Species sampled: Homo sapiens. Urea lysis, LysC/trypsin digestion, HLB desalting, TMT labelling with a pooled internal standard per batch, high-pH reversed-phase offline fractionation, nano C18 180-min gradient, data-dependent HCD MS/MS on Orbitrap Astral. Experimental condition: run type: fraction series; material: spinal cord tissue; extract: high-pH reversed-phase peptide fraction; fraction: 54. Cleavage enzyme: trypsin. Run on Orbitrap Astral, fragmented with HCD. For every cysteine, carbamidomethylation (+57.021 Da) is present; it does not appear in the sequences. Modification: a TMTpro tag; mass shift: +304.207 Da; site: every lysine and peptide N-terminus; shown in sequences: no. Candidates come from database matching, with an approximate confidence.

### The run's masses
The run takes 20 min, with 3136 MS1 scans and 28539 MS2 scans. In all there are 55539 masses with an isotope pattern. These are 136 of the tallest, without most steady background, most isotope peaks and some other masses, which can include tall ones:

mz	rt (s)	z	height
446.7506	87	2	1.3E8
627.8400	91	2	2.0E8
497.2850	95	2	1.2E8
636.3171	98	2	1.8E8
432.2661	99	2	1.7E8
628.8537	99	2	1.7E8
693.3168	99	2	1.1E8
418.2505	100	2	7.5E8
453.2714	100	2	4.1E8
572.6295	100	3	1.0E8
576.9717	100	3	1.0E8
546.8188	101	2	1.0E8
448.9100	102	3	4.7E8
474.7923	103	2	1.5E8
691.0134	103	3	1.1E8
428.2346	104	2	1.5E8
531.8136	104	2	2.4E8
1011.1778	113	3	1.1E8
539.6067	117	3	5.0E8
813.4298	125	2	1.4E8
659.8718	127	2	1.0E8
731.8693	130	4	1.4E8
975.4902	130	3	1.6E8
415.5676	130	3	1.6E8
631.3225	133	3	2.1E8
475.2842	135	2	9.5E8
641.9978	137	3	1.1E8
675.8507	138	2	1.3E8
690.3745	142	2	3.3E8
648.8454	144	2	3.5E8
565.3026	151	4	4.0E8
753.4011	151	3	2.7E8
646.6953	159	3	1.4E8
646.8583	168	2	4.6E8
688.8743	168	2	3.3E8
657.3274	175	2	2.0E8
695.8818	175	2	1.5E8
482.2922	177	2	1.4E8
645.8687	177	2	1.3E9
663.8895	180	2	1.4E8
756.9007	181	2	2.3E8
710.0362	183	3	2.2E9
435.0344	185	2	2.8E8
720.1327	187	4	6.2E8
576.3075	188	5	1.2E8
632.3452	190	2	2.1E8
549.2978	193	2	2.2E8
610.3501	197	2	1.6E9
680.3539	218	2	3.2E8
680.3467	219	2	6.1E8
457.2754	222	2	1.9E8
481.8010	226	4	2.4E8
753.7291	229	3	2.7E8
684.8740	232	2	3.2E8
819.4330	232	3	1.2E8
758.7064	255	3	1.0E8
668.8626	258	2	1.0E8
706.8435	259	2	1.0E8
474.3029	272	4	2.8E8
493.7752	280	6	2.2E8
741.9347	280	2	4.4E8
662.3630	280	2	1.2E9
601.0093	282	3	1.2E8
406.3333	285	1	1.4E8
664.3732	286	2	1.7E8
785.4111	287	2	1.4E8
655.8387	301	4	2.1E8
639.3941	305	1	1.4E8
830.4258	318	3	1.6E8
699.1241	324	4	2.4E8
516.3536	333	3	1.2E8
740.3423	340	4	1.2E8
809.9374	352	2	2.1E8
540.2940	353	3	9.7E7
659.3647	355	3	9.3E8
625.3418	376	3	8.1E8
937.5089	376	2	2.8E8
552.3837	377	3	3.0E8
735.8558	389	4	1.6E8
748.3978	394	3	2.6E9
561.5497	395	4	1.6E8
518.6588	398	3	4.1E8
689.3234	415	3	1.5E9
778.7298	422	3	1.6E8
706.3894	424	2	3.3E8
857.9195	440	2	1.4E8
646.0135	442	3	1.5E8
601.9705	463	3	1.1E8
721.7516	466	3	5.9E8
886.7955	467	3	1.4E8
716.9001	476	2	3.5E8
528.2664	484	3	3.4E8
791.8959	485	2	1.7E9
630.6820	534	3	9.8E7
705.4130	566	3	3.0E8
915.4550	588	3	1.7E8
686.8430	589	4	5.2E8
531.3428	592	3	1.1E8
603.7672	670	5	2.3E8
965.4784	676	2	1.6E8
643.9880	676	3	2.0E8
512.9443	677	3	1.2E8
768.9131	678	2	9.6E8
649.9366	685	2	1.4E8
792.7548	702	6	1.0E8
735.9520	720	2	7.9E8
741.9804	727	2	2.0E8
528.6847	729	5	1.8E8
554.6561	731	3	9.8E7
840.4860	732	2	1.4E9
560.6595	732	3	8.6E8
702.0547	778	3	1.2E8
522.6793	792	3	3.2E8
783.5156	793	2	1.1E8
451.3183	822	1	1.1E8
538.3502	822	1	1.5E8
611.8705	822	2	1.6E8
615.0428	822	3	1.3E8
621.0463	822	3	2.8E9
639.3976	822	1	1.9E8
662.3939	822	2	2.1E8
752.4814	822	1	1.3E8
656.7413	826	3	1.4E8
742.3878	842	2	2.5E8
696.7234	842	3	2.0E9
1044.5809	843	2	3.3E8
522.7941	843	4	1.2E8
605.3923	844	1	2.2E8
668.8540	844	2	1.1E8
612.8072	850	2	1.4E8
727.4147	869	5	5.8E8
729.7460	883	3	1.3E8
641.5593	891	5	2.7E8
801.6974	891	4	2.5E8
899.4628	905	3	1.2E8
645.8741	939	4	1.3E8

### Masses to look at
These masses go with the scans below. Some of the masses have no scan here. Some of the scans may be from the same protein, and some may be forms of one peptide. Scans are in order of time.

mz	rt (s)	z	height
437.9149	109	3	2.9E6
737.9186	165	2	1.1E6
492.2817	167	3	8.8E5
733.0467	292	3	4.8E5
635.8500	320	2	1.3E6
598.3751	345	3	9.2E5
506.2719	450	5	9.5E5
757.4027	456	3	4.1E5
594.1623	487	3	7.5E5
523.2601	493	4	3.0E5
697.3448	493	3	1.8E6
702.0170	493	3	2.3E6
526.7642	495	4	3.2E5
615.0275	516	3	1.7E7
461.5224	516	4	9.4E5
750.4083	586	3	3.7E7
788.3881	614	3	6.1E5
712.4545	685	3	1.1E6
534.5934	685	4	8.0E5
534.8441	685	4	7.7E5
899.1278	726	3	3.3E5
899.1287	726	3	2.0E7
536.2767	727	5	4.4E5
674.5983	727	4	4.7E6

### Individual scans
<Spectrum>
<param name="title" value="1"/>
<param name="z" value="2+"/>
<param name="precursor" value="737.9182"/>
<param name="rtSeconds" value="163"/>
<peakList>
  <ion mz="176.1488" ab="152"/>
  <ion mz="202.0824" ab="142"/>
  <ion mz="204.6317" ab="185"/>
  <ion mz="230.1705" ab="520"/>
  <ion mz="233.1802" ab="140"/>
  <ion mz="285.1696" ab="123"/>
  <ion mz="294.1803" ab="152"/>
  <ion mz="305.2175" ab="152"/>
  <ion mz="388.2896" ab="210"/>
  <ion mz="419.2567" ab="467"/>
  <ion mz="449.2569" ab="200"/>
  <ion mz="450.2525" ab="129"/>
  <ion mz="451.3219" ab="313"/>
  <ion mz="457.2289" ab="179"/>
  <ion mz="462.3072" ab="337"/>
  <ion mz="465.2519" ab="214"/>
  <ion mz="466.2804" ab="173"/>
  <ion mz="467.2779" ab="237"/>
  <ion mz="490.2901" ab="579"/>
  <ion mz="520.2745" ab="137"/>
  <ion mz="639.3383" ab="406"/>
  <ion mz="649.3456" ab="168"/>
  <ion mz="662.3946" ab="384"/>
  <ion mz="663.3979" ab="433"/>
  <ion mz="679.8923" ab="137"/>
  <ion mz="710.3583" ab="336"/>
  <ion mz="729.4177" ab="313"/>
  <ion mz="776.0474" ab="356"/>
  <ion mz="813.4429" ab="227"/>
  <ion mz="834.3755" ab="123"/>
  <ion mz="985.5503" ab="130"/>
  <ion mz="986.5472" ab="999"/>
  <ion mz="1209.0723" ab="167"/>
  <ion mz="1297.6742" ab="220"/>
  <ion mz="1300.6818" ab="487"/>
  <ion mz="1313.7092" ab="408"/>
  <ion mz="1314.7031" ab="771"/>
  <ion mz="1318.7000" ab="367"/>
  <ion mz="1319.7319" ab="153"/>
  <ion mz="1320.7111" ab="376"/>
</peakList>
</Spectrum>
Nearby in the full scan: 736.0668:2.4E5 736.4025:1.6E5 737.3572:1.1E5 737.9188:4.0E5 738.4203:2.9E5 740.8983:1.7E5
Proposed peptides:
1. NAPPEPVPPPR	fairly confident, 90%
Peak assignments: 490.2901 [b2], 419.2567 [b1], 662.3946 [y6], 462.3072 [a2], 729.4177 [precursor-NH3²⁺], 813.4429 [b5], 449.2569 [y4-NH3], 466.2804 [y4], 294.1803 [int PVP], 520.2745 [y10-NH3²⁺], 985.5503 [y9]

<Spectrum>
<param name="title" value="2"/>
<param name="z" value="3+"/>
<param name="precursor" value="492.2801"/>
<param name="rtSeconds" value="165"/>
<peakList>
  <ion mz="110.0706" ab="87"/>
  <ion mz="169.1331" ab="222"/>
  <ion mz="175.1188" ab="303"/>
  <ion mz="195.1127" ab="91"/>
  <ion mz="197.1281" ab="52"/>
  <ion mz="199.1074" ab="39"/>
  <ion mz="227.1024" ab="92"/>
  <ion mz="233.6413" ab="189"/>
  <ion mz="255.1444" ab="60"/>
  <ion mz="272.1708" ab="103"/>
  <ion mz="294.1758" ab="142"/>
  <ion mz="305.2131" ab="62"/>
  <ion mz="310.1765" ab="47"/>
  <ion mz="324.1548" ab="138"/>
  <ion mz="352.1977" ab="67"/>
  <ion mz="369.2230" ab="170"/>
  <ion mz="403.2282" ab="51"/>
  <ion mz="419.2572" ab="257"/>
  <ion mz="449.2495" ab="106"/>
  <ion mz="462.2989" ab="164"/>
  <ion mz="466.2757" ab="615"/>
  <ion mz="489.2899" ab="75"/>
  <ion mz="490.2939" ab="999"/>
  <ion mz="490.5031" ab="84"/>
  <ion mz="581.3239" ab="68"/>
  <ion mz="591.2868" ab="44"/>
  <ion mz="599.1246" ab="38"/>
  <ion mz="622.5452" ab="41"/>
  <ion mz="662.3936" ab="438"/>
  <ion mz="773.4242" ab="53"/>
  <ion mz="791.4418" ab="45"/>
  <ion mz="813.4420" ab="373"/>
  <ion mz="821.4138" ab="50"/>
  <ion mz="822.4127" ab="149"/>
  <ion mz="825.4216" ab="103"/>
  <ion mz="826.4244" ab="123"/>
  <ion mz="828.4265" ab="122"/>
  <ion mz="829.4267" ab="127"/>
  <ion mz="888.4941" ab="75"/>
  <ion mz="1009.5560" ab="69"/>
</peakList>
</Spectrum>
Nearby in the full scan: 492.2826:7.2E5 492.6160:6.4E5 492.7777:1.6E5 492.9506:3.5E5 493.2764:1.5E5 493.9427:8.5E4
The same neutral mass as scan 1, at another charge and at about the same time. Recurring here: scan 1's b1, b2, b5, y4 and y6.
Proposed peptides:
1. NAPPEPVPPPR	confident, 99%
Peak assignments: 490.2939 [b2], 466.2757 [y4], 662.3936 [y6], 813.4420 [b5], 175.1188 [y1], 419.2572 [b1], 169.1331 [int PV-CO], 233.6413 [y4²⁺], 369.2230 [y3], 462.2989 [a2], 324.1548 [int PPE], 449.2495 [y4-NH3], 272.1708 [y2], 227.1024 [int PE], 195.1127 [int PP], 888.4941 [y8], 1009.5560 [b7], 352.1977 [y3-NH3], 305.2131 [intact tag], 255.1444 [y2-NH3], 773.4242 [y7-H2O], 197.1281 [int PV], 791.4418 [y7], 199.1074 [int PE-CO]

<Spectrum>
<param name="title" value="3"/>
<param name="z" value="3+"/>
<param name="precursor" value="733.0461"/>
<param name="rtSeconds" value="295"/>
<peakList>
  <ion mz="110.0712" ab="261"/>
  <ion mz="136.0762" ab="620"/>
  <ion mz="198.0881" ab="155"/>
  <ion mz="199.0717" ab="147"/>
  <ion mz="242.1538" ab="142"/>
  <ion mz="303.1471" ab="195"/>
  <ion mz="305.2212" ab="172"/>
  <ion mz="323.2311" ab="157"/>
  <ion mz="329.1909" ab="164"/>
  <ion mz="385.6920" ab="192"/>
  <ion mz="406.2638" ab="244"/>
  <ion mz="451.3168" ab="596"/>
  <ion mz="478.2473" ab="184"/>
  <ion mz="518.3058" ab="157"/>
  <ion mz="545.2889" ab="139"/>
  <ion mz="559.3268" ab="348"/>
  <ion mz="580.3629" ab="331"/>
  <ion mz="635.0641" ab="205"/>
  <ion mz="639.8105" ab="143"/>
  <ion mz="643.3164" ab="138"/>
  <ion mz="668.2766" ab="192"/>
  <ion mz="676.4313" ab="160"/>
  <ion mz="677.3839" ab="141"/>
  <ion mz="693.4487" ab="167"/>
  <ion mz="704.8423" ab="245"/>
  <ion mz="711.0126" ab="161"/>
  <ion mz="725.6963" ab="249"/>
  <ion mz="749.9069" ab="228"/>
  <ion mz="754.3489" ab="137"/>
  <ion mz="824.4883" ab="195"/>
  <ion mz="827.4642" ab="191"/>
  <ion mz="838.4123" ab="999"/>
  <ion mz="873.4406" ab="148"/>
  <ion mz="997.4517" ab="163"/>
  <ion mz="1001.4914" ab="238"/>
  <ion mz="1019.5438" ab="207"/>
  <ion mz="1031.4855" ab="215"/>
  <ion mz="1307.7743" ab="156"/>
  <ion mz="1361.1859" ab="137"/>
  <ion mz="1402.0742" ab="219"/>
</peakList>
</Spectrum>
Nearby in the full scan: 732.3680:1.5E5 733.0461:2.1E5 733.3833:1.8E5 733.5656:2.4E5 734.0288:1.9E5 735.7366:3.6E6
Proposed peptides:
1. ETSSEYQ[Deamidated]SRMLEK	fairly confident, 90%
Peak assignments: 838.4123 [b5], 136.0762 [Imm-Y], 451.3168 [y1], 580.3629 [y2], 406.2638 [a1], 824.4883 [y4], 693.4487 [y3], 873.4406 [y12-H2O²⁺]

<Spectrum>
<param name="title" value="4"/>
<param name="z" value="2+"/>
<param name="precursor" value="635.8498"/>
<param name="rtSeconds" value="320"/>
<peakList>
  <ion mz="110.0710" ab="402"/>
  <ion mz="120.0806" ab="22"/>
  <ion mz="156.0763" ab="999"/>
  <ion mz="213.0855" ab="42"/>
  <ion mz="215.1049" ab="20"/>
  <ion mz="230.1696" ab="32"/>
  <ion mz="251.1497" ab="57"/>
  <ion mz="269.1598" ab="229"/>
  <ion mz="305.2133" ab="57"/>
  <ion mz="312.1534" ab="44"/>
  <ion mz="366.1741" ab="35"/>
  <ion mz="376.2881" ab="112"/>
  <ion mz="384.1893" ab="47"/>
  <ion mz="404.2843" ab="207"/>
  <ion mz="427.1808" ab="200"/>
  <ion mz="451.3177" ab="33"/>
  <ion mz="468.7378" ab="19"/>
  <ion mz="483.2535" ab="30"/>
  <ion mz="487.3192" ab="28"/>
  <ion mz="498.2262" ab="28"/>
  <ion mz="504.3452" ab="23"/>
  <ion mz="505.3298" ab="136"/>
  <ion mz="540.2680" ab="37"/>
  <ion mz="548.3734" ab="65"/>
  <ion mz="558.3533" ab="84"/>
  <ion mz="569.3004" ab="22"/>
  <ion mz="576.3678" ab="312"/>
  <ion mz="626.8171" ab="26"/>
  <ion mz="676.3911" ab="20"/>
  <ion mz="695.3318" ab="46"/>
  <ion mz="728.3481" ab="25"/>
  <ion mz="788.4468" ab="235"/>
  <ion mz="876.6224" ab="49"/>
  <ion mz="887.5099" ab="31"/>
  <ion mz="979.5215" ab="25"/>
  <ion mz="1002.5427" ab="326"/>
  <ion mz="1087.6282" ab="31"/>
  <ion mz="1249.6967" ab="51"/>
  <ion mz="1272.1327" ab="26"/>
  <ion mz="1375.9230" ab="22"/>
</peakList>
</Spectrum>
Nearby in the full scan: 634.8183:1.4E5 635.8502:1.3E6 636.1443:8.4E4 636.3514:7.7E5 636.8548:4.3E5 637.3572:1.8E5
Proposed peptides:
1. VTAPDVDLH	confident, 99%
Peak assignments: 156.0763 [y1], 110.0710 [Imm-H], 1002.5427 [b7], 576.3678 [b3], 788.4468 [b5], 269.1598 [y2], 404.2843 [b1], 427.1808 [int PDVD], 505.3298 [b2], 376.2881 [a1], 558.3533 [b3-H2O], 548.3734 [a3], 251.1497 [y2-H2O], 305.2133 [intact tag], 384.1893 [y3], 695.3318 [y6], 312.1534 [int PDV], 213.0855 [int PD], 540.2680 [int PDVDL], 366.1741 [y3-H2O], 887.5099 [b6], 483.2535 [y4], 487.3192 [b2-H2O]

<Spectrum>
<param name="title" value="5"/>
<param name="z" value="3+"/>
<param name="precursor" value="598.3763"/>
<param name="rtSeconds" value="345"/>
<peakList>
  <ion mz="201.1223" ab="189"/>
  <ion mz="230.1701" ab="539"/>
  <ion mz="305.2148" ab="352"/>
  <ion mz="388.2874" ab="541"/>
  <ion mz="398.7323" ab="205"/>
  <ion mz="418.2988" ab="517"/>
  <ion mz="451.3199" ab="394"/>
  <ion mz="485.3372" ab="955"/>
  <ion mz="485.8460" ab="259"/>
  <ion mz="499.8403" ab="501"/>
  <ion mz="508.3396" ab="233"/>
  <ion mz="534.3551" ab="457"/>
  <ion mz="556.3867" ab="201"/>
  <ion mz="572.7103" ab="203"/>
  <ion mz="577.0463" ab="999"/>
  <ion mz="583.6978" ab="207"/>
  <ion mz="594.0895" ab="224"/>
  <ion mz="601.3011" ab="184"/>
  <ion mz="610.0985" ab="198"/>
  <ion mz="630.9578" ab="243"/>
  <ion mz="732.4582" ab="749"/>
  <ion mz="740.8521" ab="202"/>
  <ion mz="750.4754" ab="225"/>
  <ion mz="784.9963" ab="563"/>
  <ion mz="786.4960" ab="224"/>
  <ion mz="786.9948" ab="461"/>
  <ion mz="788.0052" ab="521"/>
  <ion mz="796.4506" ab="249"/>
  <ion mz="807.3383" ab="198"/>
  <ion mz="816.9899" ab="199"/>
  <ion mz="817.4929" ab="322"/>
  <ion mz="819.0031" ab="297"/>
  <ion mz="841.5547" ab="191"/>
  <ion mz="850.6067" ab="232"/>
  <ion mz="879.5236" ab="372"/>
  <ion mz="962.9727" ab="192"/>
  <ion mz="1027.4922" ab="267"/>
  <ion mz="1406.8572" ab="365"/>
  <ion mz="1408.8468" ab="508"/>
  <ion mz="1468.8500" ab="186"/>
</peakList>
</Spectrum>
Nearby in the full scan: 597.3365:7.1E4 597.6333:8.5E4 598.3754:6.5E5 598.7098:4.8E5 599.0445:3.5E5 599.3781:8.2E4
Proposed peptides:
1. IKFPTM[Oxidation]K	fairly confident, 90%
Peak assignments: 577.0463 [precursor-CH4SO³⁺], 732.4582 [y4-CH4SO], 418.2988 [b1], 534.3551 [y2-CH4SO], 451.3199 [y1], 879.5236 [y5-CH4SO], 305.2148 [intact tag], 796.4506 [y4], 850.6067 [b2], 398.7323 [y4²⁺]

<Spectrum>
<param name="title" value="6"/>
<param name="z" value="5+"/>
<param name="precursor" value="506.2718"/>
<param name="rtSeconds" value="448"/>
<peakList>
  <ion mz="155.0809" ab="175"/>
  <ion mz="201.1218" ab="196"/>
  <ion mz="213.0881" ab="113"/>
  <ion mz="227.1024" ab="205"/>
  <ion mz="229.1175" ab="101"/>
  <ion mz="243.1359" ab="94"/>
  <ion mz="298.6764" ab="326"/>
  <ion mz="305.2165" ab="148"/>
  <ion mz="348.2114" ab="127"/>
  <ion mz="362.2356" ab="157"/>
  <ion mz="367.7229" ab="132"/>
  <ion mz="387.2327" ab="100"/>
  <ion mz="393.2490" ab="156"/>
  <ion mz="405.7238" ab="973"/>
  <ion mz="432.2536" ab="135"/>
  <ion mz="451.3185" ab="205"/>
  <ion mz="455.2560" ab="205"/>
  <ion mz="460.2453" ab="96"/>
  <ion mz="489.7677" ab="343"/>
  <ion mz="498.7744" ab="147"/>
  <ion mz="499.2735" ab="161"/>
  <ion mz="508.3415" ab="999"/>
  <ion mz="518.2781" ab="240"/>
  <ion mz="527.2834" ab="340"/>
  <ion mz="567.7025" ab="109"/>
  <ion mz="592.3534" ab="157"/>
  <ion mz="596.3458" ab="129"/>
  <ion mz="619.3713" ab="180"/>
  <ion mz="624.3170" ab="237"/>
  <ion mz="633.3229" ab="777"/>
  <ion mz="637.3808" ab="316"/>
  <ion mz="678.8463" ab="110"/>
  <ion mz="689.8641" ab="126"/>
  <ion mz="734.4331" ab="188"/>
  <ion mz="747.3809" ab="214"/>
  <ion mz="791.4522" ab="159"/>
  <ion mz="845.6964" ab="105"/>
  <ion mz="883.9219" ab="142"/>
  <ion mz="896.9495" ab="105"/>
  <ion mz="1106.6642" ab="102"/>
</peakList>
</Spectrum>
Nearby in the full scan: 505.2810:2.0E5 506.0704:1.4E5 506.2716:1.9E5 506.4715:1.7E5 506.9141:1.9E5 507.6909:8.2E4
Proposed peptides:
1. GPHVDVSGPDIDIEGPEGK picked at isotope +1	confident, 99%
Peak assignments: 508.3415 [y2], 405.7238 [b5²⁺], 633.3229 [b10²⁺], 489.7677 [b7-H2O²⁺], 527.2834 [b8²⁺], 298.6764 [b3²⁺], 637.3808 [y3], 518.2781 [b8-H2O²⁺], 624.3170 [b10-H2O²⁺], 747.3809 [b12²⁺], 451.3185 [y1], 455.2560 [b6²⁺], 227.1024 [int PE], 201.1218 [int DI-CO], 734.4331 [y4], 619.3713 [y3-H2O], 155.0809 [int GP], 499.2735 [b7²⁺ 13C], 791.4522 [y5], 362.2356 [b1], 498.7744 [b7²⁺], 367.7229 [y4²⁺], 596.3458 [b3], 348.2114 [b4²⁺], 689.8641 [b11²⁺], 213.0881 [int PD], 896.9495 [b15²⁺], 229.1175 [int DI]

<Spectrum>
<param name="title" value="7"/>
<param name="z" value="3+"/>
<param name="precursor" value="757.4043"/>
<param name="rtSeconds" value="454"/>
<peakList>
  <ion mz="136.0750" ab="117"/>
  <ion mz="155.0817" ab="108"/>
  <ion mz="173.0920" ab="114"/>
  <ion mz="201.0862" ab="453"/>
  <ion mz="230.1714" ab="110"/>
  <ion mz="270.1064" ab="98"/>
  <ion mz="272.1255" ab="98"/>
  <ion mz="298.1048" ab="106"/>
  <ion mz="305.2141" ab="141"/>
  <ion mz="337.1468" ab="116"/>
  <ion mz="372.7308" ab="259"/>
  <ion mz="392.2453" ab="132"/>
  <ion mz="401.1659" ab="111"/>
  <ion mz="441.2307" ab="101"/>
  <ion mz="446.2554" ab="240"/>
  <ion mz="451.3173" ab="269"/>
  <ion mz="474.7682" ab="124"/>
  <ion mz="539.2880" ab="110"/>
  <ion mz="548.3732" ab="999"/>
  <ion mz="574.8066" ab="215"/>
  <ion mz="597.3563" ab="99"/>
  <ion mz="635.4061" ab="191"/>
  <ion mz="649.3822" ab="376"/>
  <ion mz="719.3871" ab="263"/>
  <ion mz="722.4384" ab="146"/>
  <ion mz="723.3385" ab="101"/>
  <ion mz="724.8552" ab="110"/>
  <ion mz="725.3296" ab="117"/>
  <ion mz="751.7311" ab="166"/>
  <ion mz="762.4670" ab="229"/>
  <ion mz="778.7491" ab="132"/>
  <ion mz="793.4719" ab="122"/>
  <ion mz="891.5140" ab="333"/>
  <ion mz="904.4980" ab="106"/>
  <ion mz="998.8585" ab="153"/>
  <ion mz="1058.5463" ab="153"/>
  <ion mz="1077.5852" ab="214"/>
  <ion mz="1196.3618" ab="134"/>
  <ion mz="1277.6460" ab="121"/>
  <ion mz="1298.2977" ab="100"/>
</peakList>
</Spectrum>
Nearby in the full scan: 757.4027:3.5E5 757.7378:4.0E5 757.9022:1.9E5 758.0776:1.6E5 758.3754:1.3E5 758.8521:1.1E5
Proposed peptides:
1. SLGSLEGEAEAEASSPK	confident, 99%
Peak assignments: 548.3732 [y2], 201.0862 [int EA], 649.3822 [b4], 891.5140 [b6], 451.3173 [y1], 762.4670 [b5], 1077.5852 [b8], 635.4061 [y3], 751.7311 [precursor-NH3³⁺], 722.4384 [y4], 305.2141 [intact tag], 392.2453 [b1], 793.4719 [y5], 1277.6460 [b10], 173.0920 [int EA-CO], 401.1659 [int EAEA], 904.4980 [y6-H2O], 272.1255 [int AEA]

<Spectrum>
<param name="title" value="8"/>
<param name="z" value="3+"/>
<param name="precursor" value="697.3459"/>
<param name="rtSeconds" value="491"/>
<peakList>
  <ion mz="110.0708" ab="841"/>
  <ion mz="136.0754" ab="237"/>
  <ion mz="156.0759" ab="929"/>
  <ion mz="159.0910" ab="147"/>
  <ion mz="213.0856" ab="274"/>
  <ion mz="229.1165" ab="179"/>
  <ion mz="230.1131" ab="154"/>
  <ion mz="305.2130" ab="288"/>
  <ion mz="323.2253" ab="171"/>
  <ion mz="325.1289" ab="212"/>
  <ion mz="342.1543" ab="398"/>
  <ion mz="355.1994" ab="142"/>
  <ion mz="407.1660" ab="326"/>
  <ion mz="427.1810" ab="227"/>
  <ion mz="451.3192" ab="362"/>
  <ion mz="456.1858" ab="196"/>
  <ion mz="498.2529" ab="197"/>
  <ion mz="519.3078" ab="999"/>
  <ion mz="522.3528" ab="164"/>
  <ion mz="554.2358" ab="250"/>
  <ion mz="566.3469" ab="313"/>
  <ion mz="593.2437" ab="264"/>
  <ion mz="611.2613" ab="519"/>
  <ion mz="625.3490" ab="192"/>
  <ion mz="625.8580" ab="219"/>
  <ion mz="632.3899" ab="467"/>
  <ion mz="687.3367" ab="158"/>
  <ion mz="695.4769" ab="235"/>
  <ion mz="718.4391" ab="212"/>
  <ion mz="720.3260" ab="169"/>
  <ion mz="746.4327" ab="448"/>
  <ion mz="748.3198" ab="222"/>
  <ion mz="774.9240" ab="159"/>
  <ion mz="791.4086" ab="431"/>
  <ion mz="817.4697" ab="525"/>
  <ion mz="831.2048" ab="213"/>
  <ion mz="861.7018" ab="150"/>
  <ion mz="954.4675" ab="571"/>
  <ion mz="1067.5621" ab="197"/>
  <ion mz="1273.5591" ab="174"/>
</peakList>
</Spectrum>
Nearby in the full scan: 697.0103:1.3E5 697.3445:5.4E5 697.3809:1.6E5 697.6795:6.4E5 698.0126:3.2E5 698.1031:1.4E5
Proposed peptides:
1. VDINAPDVDVHGPDWH	confident, 99%
Peak assignments: 519.3078 [b2], 156.0759 [y1], 110.0708 [Imm-H], 817.4697 [b5], 632.3899 [b3], 746.4327 [b4], 342.1543 [y2], 407.1660 [int HGPD], 305.2130 [intact tag], 213.0856 [int PD], 593.2437 [y5-H2O], 554.2358 [y4], 427.1810 [int PDVD], 748.3198 [y6], 718.4391 [a4], 456.1858 [int GPDW], 229.1165 [int DI], 1273.5591 [y11], 159.0910 [Imm-W]

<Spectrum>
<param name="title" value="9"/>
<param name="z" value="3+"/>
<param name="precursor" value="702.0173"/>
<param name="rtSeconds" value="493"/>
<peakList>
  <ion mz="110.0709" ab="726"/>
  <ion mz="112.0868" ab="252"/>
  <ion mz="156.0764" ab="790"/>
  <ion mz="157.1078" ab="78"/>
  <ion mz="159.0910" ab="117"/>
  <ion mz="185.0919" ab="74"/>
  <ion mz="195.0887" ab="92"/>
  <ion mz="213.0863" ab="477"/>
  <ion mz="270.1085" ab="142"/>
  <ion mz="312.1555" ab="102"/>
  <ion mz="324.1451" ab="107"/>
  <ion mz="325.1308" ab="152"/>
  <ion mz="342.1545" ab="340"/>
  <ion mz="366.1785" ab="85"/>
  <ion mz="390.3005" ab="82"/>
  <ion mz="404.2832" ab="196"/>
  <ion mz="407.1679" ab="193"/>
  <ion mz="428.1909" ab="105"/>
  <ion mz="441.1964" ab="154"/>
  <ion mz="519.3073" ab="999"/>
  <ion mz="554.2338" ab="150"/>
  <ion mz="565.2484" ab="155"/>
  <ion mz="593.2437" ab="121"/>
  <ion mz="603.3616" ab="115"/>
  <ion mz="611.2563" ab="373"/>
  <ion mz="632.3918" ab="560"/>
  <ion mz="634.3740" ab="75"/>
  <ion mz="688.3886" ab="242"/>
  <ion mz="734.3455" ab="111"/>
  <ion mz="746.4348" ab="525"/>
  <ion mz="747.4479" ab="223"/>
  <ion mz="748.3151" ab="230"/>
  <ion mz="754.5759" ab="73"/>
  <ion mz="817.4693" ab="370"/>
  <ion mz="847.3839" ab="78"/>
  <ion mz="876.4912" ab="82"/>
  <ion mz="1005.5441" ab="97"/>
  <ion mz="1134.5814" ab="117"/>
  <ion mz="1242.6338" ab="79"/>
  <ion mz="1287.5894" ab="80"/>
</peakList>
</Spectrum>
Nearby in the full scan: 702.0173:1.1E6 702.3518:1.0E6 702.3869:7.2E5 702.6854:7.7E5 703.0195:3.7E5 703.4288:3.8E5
Proposed peptides:
1. VDINAPDVEVHGPDWH	confident, 99%
Peak assignments: 519.3073 [b2], 156.0764 [y1], 110.0709 [Imm-H], 632.3918 [b3], 746.4348 [b4], 213.0863 [int PD], 611.2563 [y5], 817.4693 [b5], 342.1545 [y2], 748.3151 [y6], 404.2832 [b1], 407.1679 [int HGPD], 441.1964 [int PDVE], 554.2338 [y4], 270.1085 [int GPD], 593.2437 [y5-H2O], 159.0910 [Imm-W], 324.1451 [y2-H2O], 312.1555 [int PDV], 195.0887 [int HG], 366.1785 [int EVH], 847.3839 [y7], 185.0919 [int PD-CO]

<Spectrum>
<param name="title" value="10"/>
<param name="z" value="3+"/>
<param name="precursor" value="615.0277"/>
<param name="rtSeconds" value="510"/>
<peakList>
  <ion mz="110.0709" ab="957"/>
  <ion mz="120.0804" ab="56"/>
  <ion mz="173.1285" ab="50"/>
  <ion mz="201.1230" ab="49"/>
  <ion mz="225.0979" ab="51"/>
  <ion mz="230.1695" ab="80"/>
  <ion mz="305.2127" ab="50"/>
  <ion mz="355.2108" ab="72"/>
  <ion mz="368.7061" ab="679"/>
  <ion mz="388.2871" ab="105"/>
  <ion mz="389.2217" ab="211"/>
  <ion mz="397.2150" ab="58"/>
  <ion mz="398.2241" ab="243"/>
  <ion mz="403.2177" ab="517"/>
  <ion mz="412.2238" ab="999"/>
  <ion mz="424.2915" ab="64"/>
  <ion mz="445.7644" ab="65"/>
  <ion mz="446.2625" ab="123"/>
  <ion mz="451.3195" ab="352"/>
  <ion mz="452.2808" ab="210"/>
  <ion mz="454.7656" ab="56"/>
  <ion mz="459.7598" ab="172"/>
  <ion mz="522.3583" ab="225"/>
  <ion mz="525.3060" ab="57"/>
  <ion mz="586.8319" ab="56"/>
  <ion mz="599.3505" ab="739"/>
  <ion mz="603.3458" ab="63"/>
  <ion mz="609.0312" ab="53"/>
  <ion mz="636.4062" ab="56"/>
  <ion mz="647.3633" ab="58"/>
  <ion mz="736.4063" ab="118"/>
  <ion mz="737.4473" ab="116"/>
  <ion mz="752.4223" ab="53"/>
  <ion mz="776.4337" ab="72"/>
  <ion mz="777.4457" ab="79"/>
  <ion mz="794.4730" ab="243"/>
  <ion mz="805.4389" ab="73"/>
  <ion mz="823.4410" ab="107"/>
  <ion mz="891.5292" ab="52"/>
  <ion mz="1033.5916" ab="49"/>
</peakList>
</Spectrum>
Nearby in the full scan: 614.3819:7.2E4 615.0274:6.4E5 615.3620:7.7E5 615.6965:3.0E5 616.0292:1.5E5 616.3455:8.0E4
Proposed peptides:
1. FFHSLLGTNAK	confident, 99%
Peak assignments: 412.2238 [b4²⁺], 110.0709 [Imm-H], 599.3505 [b2], 368.7061 [b3²⁺], 403.2177 [b4-H2O²⁺], 451.3195 [y1], 794.4730 [y5], 522.3583 [y2], 389.2217 [y5-NH3²⁺], 452.2808 [b1], 459.7598 [b5-H2O²⁺], 736.4063 [b3], 737.4473 [y4], 823.4410 [b4], 777.4457 [y5-NH3], 805.4389 [b4-H2O], 445.7644 [y6-NH3²⁺], 424.2915 [a1], 525.3060 [b6²⁺], 636.4062 [y3], 120.0804 [Imm-F], 609.0312 [precursor-H2O³⁺], 225.0979 [int HS], 305.2127 [intact tag], 173.1285 [int SL-CO], 201.1230 [int SL]

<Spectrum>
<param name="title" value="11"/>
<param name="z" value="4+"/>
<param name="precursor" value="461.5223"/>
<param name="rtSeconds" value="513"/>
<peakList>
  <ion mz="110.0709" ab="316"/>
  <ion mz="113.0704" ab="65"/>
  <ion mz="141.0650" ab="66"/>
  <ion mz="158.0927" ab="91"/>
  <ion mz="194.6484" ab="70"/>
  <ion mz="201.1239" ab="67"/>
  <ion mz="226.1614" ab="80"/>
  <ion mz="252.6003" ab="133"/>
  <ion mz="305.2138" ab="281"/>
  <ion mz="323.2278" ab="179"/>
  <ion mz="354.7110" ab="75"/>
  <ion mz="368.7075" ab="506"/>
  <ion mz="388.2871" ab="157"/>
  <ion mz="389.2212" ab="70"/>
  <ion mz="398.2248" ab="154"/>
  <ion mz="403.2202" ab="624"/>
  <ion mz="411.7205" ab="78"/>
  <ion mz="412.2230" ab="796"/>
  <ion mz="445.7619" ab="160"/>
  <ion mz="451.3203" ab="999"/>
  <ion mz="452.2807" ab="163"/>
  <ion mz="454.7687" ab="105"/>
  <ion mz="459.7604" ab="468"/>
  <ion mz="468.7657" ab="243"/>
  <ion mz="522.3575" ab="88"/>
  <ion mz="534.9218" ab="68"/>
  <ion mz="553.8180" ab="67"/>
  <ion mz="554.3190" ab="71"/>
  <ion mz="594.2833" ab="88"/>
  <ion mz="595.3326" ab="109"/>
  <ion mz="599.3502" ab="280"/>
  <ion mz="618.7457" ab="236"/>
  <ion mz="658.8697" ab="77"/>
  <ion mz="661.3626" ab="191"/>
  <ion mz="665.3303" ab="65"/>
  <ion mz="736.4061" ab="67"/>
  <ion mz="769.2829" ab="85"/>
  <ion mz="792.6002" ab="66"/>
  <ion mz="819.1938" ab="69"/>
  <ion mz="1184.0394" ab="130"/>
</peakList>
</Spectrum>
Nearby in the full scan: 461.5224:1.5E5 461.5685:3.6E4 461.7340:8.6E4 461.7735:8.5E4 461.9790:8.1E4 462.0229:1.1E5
Same neutral mass as scan 10, in a different charge state and at about the same time. Shared peaks include that scan's b1, b2, b3, b3²⁺, b4²⁺, y1 and y2.
Proposed peptides:
1. FFHSLLGTNAK	confident, 99%
Peak assignments: 451.3203 [y1], 412.2230 [b4²⁺], 403.2202 [b4-H2O²⁺], 368.7075 [b3²⁺], 459.7604 [b5-H2O²⁺], 110.0709 [Imm-H], 305.2138 [intact tag], 599.3502 [b2], 468.7657 [b5²⁺], 661.3626 [b9²⁺], 452.2807 [b1], 445.7619 [y6-NH3²⁺], 595.3326 [b8-H2O²⁺], 522.3575 [y2], 226.1614 [y1²⁺], 554.3190 [b7²⁺ 13C], 389.2212 [y5-NH3²⁺], 201.1239 [int SL], 736.4061 [b3], 553.8180 [b7²⁺]

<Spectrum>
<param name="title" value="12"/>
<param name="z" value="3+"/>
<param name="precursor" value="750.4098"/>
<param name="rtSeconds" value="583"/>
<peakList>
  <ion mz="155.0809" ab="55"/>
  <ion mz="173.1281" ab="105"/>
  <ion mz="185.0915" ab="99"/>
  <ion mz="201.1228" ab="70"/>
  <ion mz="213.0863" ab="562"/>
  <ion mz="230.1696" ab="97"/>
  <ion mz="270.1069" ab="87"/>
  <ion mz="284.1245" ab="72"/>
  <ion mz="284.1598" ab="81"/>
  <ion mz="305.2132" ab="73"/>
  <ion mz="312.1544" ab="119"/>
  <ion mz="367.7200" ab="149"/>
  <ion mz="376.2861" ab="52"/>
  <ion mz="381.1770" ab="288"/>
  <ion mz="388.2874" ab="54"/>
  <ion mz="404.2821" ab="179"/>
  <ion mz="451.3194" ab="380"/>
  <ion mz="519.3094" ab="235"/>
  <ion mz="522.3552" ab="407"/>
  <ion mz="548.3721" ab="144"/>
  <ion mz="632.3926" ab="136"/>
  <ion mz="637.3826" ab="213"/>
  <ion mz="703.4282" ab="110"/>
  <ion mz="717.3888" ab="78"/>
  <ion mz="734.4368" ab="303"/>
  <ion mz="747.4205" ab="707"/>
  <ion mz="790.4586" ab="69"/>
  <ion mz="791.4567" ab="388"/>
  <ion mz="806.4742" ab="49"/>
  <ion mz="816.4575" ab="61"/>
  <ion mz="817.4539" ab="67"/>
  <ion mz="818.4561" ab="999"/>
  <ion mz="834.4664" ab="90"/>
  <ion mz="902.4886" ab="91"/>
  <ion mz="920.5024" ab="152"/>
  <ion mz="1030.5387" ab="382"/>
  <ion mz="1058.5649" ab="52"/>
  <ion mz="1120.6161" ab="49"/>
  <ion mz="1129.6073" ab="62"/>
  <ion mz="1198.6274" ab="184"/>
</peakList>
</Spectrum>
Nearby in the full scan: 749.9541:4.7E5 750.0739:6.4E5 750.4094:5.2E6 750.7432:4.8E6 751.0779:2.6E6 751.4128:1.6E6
Proposed peptides:
1. VDIDAPDVSIEGPDAK	confident, 99%
Peak assignments: 818.4561 [b5], 747.4205 [b4], 213.0863 [int PD], 522.3552 [y2], 791.4567 [y5], 1030.5387 [b7], 451.3194 [y1], 734.4368 [y4], 519.3094 [b2], 637.3826 [y3], 1198.6274 [b9-H2O], 404.2821 [b1], 920.5024 [y6], 367.7200 [y4²⁺], 632.3926 [b3], 312.1544 [int PDV], 173.1281 [int SI-CO], 185.0915 [int PD-CO], 902.4886 [y6-H2O], 270.1069 [int GPD], 305.2132 [intact tag], 284.1245 [int DAP], 201.1228 [int SI], 790.4586 [a5], 1129.6073 [b8], 155.0809 [int GP], 376.2861 [a1], 1120.6161 [y8]
Probable second peptide in the scan: VLEGMVEENQVNVEVTR, charge 3, m/z 750.39; its peaks: 703.4282 [b4], 717.3888 [y6], 816.4575 [y7], 834.4664 [b5], 1058.5649 [y9]

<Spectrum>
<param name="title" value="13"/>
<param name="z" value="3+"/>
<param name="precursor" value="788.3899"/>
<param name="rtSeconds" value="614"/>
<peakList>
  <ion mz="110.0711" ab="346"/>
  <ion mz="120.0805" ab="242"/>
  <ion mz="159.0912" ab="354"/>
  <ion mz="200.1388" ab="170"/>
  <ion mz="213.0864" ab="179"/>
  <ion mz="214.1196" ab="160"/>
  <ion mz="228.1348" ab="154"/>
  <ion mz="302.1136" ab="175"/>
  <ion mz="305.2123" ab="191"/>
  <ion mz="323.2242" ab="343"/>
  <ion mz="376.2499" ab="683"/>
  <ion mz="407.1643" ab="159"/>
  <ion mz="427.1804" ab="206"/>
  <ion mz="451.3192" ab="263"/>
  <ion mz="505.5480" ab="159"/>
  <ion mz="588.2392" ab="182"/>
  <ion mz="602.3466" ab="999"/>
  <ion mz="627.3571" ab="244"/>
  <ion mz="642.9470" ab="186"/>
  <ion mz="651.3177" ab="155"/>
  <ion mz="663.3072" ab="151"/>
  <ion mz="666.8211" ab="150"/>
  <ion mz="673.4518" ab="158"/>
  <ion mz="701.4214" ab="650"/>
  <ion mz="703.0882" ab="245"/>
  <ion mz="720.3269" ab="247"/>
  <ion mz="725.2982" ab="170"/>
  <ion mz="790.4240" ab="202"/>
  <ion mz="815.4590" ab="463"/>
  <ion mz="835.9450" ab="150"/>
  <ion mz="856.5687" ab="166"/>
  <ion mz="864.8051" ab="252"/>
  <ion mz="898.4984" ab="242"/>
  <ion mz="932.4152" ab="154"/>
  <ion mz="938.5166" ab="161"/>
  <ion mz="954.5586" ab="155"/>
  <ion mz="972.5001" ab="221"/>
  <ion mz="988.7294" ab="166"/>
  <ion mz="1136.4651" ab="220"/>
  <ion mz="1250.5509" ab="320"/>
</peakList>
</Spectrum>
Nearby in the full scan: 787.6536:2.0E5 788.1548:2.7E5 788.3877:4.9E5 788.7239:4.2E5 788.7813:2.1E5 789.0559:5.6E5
Proposed peptides:
1. APEVNLNAPDVDVHGPDWN	fairly confident, 90%
Peak assignments: 602.3466 [b3], 376.2499 [b1], 701.4214 [b4], 815.4590 [b5], 159.0912 [Imm-W], 110.0711 [Imm-H], 1250.5509 [y11], 1136.4651 [y10-NH3], 427.1804 [int PDVD], 305.2123 [intact tag], 588.2392 [y5], 213.0864 [int PD], 302.1136 [y2-NH3], 200.1388 [int NL-CO], 725.2982 [y6], 214.1196 [int VN], 407.1643 [int HGPD], 228.1348 [int NL], 663.3072 [y18³⁺]

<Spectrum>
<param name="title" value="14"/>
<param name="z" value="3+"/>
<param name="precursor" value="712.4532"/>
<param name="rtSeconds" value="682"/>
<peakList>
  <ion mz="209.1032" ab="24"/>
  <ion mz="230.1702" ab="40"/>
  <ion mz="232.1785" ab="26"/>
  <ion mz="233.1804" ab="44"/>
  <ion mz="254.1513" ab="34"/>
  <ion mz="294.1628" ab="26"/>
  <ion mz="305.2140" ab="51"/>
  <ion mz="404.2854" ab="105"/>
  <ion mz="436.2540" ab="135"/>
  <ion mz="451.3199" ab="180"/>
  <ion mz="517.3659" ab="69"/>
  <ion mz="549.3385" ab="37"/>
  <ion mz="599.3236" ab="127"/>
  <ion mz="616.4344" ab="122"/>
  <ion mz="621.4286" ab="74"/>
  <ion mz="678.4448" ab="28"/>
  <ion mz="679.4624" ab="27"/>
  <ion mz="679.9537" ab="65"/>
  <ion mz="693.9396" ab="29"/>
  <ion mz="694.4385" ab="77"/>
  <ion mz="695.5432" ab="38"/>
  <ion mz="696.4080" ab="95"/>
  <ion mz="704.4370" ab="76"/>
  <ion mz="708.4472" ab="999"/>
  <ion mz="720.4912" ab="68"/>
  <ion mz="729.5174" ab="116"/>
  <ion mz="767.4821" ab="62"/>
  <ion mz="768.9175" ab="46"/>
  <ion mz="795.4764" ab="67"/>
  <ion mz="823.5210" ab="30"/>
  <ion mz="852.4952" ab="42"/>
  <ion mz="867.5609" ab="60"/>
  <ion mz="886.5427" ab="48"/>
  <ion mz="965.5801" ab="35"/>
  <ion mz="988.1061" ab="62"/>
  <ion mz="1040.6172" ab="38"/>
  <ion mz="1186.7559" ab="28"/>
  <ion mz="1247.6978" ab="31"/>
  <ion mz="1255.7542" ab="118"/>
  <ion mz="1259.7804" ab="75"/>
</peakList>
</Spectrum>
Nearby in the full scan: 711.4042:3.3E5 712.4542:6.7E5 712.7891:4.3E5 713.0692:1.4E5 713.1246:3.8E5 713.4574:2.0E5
Proposed peptides:
1. VIVIPVGIGPHANLK	confident, 99%
Peak assignments: 451.3199 [y1], 616.4344 [b3], 729.5174 [b4], 404.2854 [b1], 517.3659 [b2], 305.2140 [intact tag], 886.5427 [y5], 1040.6172 [y7], 254.1513 [int PVG], 693.9396 [b11²⁺], 678.4448 [y3]

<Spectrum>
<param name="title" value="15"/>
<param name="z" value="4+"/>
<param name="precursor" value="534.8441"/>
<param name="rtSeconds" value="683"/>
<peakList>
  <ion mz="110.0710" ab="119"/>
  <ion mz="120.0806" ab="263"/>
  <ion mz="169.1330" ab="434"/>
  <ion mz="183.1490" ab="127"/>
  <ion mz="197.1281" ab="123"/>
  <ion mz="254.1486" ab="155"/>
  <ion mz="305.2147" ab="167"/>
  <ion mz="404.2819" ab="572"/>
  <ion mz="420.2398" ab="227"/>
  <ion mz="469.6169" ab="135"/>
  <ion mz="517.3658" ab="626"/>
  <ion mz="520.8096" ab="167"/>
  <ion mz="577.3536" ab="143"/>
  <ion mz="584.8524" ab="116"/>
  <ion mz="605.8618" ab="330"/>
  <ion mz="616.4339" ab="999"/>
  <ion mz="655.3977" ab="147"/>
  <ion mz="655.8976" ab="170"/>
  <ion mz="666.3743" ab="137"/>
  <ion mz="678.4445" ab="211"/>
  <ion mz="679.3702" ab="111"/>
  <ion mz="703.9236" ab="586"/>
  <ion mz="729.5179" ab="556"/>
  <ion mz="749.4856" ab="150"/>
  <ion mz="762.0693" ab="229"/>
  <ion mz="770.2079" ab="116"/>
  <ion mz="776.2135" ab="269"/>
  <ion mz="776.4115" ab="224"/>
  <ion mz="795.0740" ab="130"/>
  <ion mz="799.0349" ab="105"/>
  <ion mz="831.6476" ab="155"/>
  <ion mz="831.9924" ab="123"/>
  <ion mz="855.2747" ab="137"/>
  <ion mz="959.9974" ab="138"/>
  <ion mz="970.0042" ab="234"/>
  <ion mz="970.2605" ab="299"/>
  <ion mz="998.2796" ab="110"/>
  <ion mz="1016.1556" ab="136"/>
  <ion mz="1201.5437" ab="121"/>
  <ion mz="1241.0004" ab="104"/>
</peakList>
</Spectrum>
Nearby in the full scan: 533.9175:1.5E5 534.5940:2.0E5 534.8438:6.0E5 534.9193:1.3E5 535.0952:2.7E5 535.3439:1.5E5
Proposed peptides:
1. VIVIPVGIGPHANLK picked at isotope +1	confident, 99%
Peak assignments: 616.4339 [b3], 517.3658 [b2], 703.9236 [y11²⁺], 404.2819 [b1], 729.5179 [b4], 169.1330 [int PV-CO], 605.8618 [y9²⁺], 678.4445 [y3], 655.8976 [y10²⁺ 13C], 305.2147 [intact tag], 520.8096 [y7²⁺], 254.1486 [int PVG], 749.4856 [y4], 655.3977 [y10²⁺], 577.3536 [y8²⁺], 469.6169 [y11³⁺], 197.1281 [int PV], 110.0710 [Imm-H]

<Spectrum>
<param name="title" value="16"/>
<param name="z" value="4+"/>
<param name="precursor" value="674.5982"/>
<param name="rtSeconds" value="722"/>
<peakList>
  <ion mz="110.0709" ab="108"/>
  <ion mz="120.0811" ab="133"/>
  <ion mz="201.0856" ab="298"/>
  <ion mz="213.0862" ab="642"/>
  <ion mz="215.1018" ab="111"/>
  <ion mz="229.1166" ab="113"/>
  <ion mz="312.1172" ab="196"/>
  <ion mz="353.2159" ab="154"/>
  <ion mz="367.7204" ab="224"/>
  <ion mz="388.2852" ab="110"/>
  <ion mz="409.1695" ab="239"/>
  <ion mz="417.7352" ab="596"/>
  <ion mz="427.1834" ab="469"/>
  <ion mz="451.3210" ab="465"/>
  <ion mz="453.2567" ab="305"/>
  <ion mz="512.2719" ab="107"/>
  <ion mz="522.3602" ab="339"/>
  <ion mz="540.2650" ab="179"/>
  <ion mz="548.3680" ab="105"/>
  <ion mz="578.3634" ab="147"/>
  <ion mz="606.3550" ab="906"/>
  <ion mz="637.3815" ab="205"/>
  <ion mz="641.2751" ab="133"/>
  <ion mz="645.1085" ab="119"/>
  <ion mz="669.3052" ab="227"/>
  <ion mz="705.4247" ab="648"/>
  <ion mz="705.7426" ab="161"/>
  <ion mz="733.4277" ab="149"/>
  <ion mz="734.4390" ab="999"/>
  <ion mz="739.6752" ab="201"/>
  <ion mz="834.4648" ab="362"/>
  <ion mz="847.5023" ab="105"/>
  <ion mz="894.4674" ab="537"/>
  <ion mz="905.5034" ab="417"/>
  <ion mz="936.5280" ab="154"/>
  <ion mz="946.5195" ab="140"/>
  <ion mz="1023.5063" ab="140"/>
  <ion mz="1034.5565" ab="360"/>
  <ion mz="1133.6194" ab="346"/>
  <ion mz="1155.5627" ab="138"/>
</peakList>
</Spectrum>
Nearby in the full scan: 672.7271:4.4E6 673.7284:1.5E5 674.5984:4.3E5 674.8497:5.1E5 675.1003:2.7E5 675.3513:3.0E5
Proposed peptides:
1. GPFVEAEVPDVDLECPDAK	confident, 99%
Peak assignments: 734.4390 [y4], 606.3550 [b3], 705.4247 [b4], 213.0862 [int PD], 894.4674 [y5], 427.1834 [int PDVD], 451.3210 [y1], 905.5034 [b6], 834.4648 [b5], 1034.5565 [b7], 1133.6194 [b8], 522.3602 [y2], 201.0856 [int EA], 669.3052 [int PDVDLE], 367.7204 [y4²⁺], 637.3815 [y3], 540.2650 [int PDVDL], 578.3634 [a3], 1023.5063 [y6], 120.0811 [Imm-F], 229.1166 [int VE], 215.1018 [int DV]

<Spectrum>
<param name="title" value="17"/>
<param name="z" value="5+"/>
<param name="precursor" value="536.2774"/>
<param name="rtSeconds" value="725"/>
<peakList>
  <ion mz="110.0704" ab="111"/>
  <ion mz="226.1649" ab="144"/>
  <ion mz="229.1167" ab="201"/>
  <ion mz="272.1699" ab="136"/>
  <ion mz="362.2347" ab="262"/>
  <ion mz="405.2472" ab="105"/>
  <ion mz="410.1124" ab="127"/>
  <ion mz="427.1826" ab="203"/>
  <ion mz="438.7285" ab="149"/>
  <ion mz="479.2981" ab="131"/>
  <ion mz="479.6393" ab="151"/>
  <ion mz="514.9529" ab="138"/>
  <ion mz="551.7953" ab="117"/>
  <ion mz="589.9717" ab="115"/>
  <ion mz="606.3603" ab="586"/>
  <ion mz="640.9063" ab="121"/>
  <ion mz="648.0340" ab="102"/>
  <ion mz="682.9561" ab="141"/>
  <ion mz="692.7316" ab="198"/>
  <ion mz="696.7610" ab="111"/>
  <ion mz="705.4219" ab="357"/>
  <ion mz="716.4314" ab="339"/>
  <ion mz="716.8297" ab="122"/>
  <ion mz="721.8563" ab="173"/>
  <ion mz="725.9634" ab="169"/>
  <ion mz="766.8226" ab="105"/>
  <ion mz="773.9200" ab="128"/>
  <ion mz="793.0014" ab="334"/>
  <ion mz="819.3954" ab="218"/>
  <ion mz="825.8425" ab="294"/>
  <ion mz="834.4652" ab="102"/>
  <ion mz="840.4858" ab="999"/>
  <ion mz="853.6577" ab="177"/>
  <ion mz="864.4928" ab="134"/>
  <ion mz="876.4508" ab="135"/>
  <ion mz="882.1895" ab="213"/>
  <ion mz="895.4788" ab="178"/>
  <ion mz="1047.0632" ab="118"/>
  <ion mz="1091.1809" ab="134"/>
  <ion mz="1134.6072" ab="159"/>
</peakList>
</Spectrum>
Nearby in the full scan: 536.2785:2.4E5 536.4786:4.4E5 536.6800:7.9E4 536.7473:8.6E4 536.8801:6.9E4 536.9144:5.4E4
Proposed peptides:
1. GPFVEAEVPDVDLECPD[Dehydrated]AK	tentative, 40%
2. anything else	tentative, 60%
Peak assignments: 606.3603 [b3], 705.4219 [b4], 716.4314 [y4], 362.2347 [b1], 427.1826 [int PDVD], 438.7285 [y5²⁺], 226.1649 [y1²⁺], 876.4508 [y5], 834.4652 [b5]

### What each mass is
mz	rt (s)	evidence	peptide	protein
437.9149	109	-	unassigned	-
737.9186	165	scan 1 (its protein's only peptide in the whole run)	NAPPEPVPPPR	VGF (rests on one peptide)
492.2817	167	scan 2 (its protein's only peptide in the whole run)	NAPPEPVPPPR	VGF (rests on one peptide)
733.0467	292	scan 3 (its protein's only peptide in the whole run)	ETSSEYQ[Deamidated]SRMLEK	HNMT (rests on one peptide)
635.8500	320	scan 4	VTAPDVDLH	AHNAK
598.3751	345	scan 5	IKFPTM[Oxidation]K	AHNAK
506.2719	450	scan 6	GPHVDVSGPDIDIEGPEGK picked at isotope +1	AHNAK
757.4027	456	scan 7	SLGSLEGEAEAEASSPK	AHNAK
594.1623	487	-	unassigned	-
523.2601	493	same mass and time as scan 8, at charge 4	VDINAPDVDVHGPDWH	AHNAK
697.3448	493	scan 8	VDINAPDVDVHGPDWH	AHNAK
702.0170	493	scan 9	VDINAPDVEVHGPDWH	AHNAK
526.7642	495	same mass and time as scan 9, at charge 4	VDINAPDVEVHGPDWH	AHNAK
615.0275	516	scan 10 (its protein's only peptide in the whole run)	FFHSLLGTNAK	HNMT (rests on one peptide)
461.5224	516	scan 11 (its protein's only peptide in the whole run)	FFHSLLGTNAK	HNMT (rests on one peptide)
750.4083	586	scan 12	VDIDAPDVSIEGPDAK	AHNAK
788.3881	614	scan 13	APEVNLNAPDVDVHGPDWN	AHNAK
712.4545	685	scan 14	VIVIPVGIGPHANLK	VWF
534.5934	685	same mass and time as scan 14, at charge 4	VIVIPVGIGPHANLK	VWF
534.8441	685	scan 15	VIVIPVGIGPHANLK picked at isotope +1	VWF
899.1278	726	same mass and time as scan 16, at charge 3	GPFVEAEVPDVDLECPDAK	AHNAK
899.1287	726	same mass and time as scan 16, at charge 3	GPFVEAEVPDVDLECPDAK	AHNAK
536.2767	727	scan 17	GPFVEAEVPDVDLECPD[Dehydrated]AK (only a guess)	AHNAK, if the peptide is right
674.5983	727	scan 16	GPFVEAEVPDVDLECPDAK	AHNAK

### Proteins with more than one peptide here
- Scans 3, 10 and 11: 2 peptides of Histamine N-methyltransferase (HNMT, P50135). These scans cover residues 118-130 and 157-167 of its 292 residues.
- Scans 4, 5, 6, 7, 8, 9, 12, 13 and 16: 9 peptides of Neuroblast differentiation-associated protein AHNAK (AHNAK, Q09666). These scans cover residues 304-310, 1492-1507, 1819-1837, 2417-2435, 3453-3471, 3584-3599, 4352-4367, 4916-4924 and 5749-5765 of its 5890 residues. Scan 17 may belong here too.